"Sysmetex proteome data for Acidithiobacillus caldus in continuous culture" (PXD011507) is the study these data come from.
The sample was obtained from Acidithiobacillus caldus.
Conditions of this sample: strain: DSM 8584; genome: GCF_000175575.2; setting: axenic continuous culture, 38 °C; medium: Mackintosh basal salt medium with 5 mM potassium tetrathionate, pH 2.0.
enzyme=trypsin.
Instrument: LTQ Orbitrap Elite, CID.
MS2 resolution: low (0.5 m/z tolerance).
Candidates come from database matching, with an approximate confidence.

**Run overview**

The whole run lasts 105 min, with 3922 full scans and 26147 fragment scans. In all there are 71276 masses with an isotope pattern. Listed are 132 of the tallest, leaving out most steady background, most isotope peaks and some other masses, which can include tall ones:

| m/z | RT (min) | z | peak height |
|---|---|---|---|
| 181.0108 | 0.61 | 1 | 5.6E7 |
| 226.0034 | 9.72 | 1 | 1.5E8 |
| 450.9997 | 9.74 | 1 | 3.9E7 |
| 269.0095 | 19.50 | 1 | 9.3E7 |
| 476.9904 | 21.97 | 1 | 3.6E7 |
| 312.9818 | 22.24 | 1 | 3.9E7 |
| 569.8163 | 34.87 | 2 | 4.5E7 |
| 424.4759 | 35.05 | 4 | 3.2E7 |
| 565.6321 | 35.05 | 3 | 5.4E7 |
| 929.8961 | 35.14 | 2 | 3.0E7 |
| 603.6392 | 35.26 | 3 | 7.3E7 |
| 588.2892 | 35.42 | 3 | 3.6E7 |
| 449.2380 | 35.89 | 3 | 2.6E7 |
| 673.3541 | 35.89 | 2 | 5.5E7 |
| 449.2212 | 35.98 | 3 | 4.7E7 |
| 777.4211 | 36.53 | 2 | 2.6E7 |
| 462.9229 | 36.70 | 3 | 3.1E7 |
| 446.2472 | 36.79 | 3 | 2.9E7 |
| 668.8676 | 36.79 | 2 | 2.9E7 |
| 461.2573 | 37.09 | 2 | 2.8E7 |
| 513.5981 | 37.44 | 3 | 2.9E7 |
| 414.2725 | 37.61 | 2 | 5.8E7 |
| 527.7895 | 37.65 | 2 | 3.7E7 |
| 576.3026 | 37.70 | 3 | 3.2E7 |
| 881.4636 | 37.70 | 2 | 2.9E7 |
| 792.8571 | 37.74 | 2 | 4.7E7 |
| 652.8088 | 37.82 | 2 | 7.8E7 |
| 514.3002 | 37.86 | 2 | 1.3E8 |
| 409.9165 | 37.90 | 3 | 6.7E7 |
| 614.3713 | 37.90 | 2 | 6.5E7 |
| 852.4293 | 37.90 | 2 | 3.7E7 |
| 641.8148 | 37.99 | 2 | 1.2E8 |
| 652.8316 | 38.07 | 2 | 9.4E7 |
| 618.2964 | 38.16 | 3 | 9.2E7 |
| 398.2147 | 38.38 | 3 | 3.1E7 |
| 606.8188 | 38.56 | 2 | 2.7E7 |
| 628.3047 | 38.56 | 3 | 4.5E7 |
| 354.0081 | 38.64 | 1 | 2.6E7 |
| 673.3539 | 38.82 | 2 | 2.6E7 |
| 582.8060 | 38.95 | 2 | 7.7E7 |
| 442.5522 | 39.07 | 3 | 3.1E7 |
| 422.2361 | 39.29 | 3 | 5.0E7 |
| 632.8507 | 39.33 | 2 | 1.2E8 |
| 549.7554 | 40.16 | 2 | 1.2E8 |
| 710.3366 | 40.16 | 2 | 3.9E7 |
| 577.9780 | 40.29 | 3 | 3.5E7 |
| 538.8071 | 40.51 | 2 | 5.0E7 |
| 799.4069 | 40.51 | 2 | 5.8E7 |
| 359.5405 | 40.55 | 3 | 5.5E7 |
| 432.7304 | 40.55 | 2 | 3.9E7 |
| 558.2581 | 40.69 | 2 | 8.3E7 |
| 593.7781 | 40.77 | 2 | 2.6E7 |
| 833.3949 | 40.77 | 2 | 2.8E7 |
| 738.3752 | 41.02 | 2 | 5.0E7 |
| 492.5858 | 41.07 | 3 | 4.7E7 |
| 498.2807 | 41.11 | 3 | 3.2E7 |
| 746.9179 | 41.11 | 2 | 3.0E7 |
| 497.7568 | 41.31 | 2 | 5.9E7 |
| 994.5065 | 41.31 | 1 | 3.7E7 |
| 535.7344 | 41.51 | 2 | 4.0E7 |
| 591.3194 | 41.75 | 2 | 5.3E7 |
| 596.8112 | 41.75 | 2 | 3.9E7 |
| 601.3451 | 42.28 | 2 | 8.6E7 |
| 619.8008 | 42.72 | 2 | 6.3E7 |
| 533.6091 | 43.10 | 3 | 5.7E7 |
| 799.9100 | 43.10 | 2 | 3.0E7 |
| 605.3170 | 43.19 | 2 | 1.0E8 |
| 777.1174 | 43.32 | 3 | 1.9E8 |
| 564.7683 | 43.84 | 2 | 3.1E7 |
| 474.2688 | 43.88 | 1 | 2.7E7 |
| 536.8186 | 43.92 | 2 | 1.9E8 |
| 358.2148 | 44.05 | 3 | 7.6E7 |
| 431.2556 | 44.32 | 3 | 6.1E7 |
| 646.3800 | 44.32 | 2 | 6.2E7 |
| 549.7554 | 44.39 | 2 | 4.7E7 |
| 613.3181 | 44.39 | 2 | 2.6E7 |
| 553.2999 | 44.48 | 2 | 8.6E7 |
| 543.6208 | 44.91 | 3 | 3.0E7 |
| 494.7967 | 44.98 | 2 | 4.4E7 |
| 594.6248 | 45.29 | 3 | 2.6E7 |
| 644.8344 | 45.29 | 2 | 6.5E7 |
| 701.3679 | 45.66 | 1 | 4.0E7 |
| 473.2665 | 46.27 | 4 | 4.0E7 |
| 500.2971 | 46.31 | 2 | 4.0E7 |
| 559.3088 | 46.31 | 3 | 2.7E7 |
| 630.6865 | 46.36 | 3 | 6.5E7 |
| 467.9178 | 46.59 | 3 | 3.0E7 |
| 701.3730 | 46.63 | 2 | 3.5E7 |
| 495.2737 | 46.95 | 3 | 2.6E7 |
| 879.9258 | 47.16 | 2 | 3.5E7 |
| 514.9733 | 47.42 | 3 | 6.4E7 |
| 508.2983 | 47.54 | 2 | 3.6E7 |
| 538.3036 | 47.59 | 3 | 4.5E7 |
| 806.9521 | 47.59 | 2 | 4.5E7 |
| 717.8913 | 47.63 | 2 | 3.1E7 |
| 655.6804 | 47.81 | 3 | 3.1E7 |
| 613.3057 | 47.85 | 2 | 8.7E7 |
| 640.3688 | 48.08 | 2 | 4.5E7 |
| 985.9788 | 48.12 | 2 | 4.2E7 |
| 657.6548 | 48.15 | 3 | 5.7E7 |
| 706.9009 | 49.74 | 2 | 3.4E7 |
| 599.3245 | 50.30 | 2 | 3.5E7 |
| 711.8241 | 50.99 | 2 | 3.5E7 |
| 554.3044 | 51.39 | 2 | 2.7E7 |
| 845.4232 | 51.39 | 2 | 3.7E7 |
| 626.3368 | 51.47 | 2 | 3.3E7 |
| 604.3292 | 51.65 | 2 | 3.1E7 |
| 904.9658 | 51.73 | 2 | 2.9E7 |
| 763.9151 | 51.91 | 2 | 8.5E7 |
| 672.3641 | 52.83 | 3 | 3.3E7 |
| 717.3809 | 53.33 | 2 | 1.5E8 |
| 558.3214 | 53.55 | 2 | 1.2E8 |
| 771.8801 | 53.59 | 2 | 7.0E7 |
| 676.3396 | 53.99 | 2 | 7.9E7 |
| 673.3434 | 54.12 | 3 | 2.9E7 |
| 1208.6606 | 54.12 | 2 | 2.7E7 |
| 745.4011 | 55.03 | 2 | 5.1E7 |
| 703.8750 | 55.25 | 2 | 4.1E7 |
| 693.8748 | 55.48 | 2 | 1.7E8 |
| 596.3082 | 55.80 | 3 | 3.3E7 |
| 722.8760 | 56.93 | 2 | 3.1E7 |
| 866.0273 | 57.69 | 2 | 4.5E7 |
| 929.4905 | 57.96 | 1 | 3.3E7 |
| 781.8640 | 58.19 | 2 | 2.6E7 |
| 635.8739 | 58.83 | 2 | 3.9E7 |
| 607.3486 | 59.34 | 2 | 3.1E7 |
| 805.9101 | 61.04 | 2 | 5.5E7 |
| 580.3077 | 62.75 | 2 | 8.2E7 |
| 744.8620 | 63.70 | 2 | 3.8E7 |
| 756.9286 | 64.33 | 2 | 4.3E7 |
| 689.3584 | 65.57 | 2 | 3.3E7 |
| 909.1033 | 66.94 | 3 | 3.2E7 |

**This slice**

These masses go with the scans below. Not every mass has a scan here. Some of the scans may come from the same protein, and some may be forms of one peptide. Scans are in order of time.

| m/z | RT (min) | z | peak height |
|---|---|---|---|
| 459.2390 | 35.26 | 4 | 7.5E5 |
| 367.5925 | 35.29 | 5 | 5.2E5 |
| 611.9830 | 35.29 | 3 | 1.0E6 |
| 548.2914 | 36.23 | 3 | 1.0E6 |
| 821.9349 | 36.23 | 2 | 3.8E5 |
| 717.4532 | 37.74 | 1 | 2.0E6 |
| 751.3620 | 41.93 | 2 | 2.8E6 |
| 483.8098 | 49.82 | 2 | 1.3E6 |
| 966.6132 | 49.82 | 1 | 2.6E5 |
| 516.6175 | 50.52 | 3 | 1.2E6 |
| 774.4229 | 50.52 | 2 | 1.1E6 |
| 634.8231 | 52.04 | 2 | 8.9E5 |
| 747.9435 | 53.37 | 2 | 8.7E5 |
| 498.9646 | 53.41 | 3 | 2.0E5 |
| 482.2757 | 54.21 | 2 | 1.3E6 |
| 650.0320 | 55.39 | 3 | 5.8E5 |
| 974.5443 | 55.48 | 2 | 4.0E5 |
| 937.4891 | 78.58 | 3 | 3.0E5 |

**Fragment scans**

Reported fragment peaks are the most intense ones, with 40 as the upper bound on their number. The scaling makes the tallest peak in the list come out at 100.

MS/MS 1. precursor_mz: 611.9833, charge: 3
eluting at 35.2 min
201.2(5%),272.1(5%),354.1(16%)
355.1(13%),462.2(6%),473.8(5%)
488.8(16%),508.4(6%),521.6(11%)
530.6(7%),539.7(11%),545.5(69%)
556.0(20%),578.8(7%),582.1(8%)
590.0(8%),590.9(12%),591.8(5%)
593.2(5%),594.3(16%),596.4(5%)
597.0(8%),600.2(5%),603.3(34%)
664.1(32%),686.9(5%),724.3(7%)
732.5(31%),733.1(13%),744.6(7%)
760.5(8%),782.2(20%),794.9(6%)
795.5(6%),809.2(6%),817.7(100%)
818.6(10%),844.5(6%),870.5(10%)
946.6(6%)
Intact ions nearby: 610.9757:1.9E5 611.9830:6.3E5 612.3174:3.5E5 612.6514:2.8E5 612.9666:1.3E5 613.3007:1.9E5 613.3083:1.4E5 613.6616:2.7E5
Sequence: TVAVHSEPDRDLMHVK
Confidence: very likely, 90%
From: Biotin carboxylase (BAE27_11830, A0A1E7YWQ9)
Assignments: 817.7 = y14^2; 545.5 = y14^3; 664.1 = y11^2; 732.5 = y12^2; 782.2 = y13^2; 556.0 = y9^2; 488.8 = y12^3; 521.6 = y13^3; 508.4 = b5; 844.5 = b15^2; 794.9 = b14^2; 201.2 = b2; 272.1 = b3

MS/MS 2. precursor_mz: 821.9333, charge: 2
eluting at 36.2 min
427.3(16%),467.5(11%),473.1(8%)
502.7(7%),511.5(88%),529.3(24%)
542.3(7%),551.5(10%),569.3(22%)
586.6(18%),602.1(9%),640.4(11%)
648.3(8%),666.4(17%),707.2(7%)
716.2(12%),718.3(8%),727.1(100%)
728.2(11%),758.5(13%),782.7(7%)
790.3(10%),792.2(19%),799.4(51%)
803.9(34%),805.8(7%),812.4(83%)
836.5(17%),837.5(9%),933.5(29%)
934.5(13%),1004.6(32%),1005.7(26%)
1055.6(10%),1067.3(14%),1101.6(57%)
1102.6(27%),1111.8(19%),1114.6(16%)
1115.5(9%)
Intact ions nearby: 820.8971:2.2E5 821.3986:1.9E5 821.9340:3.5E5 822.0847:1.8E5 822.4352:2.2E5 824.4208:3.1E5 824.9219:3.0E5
Sequence: VIEEAPAPGIHPEQR
Confidence: near certain, 99%
From: Biotin carboxylase (BAE27_11830, A0A1E7YWQ9)
Assignments: 1101.6 = y10; 1004.6 = y9; 933.5 = y8; 1102.6 = y10+i; 1005.7 = y9+i; 529.3 = y4; 666.4 = y5; 836.5 = y7; 1114.6 = b11; 934.5 = y8+i; 467.5 = y8^2; 551.5 = y10^2; 1115.5 = b11+i; 837.5 = y7+i; 648.3 = y5-H2O; 502.7 = y9^2; 542.3 = b5

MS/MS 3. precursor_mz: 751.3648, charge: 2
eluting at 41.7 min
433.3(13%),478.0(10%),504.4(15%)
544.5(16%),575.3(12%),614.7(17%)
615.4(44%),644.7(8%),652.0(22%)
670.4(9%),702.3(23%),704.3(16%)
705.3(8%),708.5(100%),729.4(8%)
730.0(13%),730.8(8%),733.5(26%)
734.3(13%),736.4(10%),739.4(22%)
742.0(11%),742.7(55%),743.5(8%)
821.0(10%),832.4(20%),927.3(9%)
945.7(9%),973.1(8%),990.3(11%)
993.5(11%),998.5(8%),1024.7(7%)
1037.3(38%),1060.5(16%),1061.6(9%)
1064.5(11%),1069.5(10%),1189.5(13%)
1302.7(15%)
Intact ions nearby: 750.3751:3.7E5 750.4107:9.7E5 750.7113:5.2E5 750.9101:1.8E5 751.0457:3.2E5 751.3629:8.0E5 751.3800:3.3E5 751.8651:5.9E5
Sequence: AQLEDLQEAAEER
Confidence: near certain, 99%
From: YtxH domain-containing protein (BAE27_05645, A0A1E7YVF9)
Assignments: 742.7 = precursor-H2O^2; 652.0 = y11^2; 832.4 = y7; 1060.5 = y9; 704.3 = y6; 504.4 = y4; 1302.7 = y11; 1189.5 = y10; 433.3 = y3; 575.3 = y5; 1069.5 = b10; 670.4 = b6; 1061.6 = y9+i; 705.3 = y6+i; 998.5 = b9

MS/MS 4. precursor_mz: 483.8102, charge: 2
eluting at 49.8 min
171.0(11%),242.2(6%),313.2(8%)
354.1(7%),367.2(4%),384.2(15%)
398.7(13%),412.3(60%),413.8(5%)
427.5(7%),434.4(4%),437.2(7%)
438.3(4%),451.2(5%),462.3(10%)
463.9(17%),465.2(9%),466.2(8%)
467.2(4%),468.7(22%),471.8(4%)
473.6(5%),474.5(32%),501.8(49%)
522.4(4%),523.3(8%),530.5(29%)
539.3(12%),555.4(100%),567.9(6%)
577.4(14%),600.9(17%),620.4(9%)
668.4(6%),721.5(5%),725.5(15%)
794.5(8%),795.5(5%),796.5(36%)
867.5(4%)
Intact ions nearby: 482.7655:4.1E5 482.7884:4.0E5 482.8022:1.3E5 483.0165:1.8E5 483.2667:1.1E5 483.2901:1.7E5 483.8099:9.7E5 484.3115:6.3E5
Sequence: VAAGLPLGLR
Confidence: near certain, 99%
From: Biotin carboxylase (BAE27_11830, A0A1E7YWQ9)
Assignments: 555.4 = y5; 412.3 = b5; 796.5 = y8; 474.5 = precursor-H2O^2; 725.5 = y7; 384.2 = a5; 398.7 = y8^2; 171.0 = b2; 242.2 = b3; 668.4 = y6; 434.4 = y9^2; 867.5 = y9

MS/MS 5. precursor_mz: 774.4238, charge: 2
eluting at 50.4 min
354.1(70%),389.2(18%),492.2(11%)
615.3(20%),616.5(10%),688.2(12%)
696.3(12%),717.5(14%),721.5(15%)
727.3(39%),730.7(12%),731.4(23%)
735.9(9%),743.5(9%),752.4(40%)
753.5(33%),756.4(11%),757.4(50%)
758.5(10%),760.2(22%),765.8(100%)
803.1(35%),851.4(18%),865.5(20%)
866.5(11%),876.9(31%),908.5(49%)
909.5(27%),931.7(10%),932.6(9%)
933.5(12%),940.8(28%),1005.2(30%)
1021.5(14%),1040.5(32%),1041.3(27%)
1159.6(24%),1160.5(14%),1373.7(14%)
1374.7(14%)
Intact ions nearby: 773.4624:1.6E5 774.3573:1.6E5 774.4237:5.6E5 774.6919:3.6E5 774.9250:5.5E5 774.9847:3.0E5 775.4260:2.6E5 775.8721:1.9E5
Sequence: SGFAFIGPRPETIR
Confidence: very likely, 90%
From: Biotin carboxylase (BAE27_11830, A0A1E7YWQ9)
Assignments: 765.8 = precursor-H2O^2; 908.5 = y8-NH3; 909.5 = y8-NH3+i; 1159.6 = b11; 615.3 = y5; 389.2 = y3; 851.4 = y7-NH3; 1373.7 = b13; 1160.5 = b11+i; 1021.5 = y9-NH3; 1374.7 = b13+i; 933.5 = b9; 492.2 = b5-H2O; 616.5 = y5+i

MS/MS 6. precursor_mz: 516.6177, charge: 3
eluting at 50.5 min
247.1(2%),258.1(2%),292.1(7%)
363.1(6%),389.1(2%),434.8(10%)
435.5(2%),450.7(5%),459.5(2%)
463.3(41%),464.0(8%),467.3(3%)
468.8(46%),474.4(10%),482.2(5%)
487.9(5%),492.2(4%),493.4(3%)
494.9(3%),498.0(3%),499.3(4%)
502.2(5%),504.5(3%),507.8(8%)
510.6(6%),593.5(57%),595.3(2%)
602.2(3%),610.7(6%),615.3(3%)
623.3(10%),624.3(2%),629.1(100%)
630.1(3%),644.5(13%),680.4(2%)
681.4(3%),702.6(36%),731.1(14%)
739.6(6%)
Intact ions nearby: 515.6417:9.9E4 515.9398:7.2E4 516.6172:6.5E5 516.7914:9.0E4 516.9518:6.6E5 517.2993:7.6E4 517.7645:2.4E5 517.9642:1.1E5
Sequence: SGFAFIGPRPETIR
Confidence: near certain, 99%
From: Biotin carboxylase (BAE27_11830, A0A1E7YWQ9)
Assignments: 629.1 = y11^2; 593.5 = y10^2; 468.8 = y12^3; 463.3 = y8^2; 702.6 = y12^2; 731.1 = y13^2; 434.8 = y7^2; 623.3 = b6; 292.1 = b3; 363.1 = b4; 492.2 = b5-H2O; 615.3 = y5; 467.3 = b9^2; 624.3 = b6+i; 680.4 = b7

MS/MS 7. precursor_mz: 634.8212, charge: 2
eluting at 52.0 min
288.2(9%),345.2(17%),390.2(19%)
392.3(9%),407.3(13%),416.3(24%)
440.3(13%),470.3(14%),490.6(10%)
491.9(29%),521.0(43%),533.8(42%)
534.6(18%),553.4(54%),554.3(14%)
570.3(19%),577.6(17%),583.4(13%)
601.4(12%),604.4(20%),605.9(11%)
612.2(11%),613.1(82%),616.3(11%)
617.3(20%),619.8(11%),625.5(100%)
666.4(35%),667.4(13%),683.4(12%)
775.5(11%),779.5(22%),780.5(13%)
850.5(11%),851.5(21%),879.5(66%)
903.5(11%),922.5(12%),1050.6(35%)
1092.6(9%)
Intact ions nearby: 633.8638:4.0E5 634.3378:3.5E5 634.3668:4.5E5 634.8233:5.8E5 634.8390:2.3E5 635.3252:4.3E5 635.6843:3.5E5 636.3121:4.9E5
Sequence: AFGNPVLYMEK
Confidence: near certain, 99%
From: Biotin carboxylase (BAE27_11830, A0A1E7YWQ9)
Assignments: 625.5 = precursor-H2O^2; 879.5 = y7; 1050.6 = y9; 390.2 = b4; 570.3 = y4; 470.3 = b5-NH3; 440.3 = y7^2; 407.3 = y3; 683.4 = y5

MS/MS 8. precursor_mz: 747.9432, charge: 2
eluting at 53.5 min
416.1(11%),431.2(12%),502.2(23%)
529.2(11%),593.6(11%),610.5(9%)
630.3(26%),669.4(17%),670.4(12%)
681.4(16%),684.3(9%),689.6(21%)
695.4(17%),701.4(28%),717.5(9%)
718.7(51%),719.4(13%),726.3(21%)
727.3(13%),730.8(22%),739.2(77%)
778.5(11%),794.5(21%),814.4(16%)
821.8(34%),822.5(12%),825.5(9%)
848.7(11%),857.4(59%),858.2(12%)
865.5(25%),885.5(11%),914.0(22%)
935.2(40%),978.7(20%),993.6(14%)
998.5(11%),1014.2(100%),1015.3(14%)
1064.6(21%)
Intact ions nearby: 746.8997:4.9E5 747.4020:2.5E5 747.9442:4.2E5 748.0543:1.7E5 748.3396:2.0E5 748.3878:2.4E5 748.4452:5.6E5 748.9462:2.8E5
Sequence: VVAAGVLALAQAQQR
Confidence: near certain, 99%
From: DsrE family protein (BAE27_13870, A0A1E7YU76)
Assignments: 739.2 = precursor-H2O^2; 701.4 = y6; 630.3 = y5; 865.5 = b10; 502.2 = y4; 794.5 = b9; 1064.6 = b12; 681.4 = b8; 814.4 = y7; 993.6 = b11; 431.2 = y3; 998.5 = y9; 885.5 = y8; 684.3 = y6-NH3; 610.5 = b7

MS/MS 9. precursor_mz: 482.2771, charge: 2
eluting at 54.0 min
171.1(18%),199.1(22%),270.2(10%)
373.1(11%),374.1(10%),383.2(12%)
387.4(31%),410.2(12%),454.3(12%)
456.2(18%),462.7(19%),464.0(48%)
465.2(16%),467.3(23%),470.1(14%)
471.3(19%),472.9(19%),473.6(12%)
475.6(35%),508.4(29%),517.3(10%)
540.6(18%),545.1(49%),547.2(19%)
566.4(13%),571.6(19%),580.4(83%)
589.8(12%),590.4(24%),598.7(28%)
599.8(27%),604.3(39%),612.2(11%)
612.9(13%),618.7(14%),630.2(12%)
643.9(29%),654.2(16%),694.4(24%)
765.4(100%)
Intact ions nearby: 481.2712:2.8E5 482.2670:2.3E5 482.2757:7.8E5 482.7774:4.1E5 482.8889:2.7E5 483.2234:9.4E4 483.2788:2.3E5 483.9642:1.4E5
Sequence: VVAWSVFR
Confidence: very likely, 90%
From: Uncharacterized protein (BAE27_07695, A0A1E7YMM5)
Assignments: 765.4 = y6; 508.4 = y4; 694.4 = y5; 199.1 = b2; 171.1 = a2; 456.2 = b4; 383.2 = y6^2; 270.2 = b3

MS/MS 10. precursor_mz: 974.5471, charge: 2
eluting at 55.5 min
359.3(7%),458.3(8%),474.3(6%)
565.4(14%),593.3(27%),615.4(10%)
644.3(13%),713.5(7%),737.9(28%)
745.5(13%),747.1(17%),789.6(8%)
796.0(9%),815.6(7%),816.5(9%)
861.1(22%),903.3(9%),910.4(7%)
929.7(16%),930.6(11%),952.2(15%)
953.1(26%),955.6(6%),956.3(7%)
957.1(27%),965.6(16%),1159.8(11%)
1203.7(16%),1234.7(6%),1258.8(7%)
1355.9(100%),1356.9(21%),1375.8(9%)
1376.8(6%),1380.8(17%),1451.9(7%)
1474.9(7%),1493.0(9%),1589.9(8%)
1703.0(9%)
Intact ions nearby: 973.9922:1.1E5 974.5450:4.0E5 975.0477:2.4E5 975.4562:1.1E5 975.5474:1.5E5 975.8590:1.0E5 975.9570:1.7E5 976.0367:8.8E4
Sequence: VQVEHPVTEAITGIDIVK
Confidence: near certain, 99%
From: Biotin carboxylase (BAE27_11830, A0A1E7YWQ9)
Assignments: 1355.9 = y13; 737.9 = b14^2 or y14-H2O^2; 593.3 = b5; 861.1 = y16^2; 1356.9 = y13+i; 747.1 = y14^2; 965.6 = precursor-H2O^2; 1203.7 = b11; 929.7 = y9; 565.4 = a5; 745.5 = y7; 1159.8 = y11; 930.6 = y9+i; 1493.0 = y14; 1703.0 = b16; 1589.9 = b15; 789.6 = b7; 359.3 = y3; 1258.8 = y12; 474.3 = y4

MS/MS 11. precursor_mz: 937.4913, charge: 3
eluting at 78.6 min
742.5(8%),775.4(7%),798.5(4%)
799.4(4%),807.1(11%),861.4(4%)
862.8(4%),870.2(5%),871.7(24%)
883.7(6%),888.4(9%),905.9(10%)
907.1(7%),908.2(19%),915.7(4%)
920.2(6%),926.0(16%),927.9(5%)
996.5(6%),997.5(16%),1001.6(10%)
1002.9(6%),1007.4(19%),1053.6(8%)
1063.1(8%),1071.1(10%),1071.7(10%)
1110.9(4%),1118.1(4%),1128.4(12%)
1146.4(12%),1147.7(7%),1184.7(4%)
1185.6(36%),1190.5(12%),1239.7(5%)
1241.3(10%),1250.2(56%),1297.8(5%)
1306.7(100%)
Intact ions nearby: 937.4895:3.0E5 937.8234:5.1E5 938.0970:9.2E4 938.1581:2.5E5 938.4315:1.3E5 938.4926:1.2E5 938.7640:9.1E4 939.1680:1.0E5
Sequence: AQLEDLQEAAEERINVLLEEIQEK
Confidence: near certain, 99%
From: YtxH domain-containing protein (BAE27_05645, A0A1E7YVF9)
Assignments: 1185.6 = y20^2; 871.7 = y14^2; 1007.4 = y17^2; 807.1 = y13^2; 1071.1 = y18^2; 1001.6 = y8; 905.9 = b16^2; 888.4 = y7; 742.5 = b13^2 or y12^2; 1147.7 = b20^2; 775.4 = y6; 798.5 = b7

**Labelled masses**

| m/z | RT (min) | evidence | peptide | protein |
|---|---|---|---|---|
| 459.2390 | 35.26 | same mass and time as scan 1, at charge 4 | TVAVHSEPDRDLMHVK | Biotin carboxylase (A0A1E7YWQ9) |
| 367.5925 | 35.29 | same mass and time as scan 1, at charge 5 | TVAVHSEPDRDLMHVK | Biotin carboxylase (A0A1E7YWQ9) |
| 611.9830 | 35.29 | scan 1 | TVAVHSEPDRDLMHVK | Biotin carboxylase (A0A1E7YWQ9) |
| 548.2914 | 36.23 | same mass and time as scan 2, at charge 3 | VIEEAPAPGIHPEQR | Biotin carboxylase (A0A1E7YWQ9) |
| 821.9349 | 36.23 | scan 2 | VIEEAPAPGIHPEQR | Biotin carboxylase (A0A1E7YWQ9) |
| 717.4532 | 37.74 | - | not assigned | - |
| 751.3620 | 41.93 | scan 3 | AQLEDLQEAAEER | YtxH domain-containing protein (A0A1E7YVF9) |
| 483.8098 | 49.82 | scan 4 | VAAGLPLGLR | Biotin carboxylase (A0A1E7YWQ9) |
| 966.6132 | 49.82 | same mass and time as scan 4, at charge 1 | VAAGLPLGLR | Biotin carboxylase (A0A1E7YWQ9) |
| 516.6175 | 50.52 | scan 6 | SGFAFIGPRPETIR | Biotin carboxylase (A0A1E7YWQ9) |
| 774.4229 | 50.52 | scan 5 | SGFAFIGPRPETIR | Biotin carboxylase (A0A1E7YWQ9) |
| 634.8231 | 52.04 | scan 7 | AFGNPVLYMEK | Biotin carboxylase (A0A1E7YWQ9) |
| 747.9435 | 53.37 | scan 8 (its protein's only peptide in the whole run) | VVAAGVLALAQAQQR | DsrE family protein (A0A1E7YU76) (rests on one peptide) |
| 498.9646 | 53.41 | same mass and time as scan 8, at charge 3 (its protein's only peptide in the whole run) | VVAAGVLALAQAQQR | DsrE family protein (A0A1E7YU76) (rests on one peptide) |
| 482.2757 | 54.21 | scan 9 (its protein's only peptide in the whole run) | VVAWSVFR | Uncharacterized protein (A0A1E7YMM5) (rests on one peptide) |
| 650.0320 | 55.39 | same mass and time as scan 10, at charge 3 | VQVEHPVTEAITGIDIVK | Biotin carboxylase (A0A1E7YWQ9) |
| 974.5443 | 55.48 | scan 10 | VQVEHPVTEAITGIDIVK | Biotin carboxylase (A0A1E7YWQ9) |
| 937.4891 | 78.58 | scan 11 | AQLEDLQEAAEERINVLLEEIQEK | YtxH domain-containing protein (A0A1E7YVF9) |

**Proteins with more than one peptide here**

- Scans 1, 2, 4, 5, 6, 7 and 10: 6 peptides of Biotin carboxylase (BAE27_11830, A0A1E7YWQ9). These scans cover residues 28-43, 98-111, 192-202, 239-253, 295-312 and 317-326 of its 448 residues.
- Scans 3 and 11: 2 peptides of YtxH domain-containing protein (BAE27_05645, A0A1E7YVF9). These scans cover residues 42-65 of its 120 residues.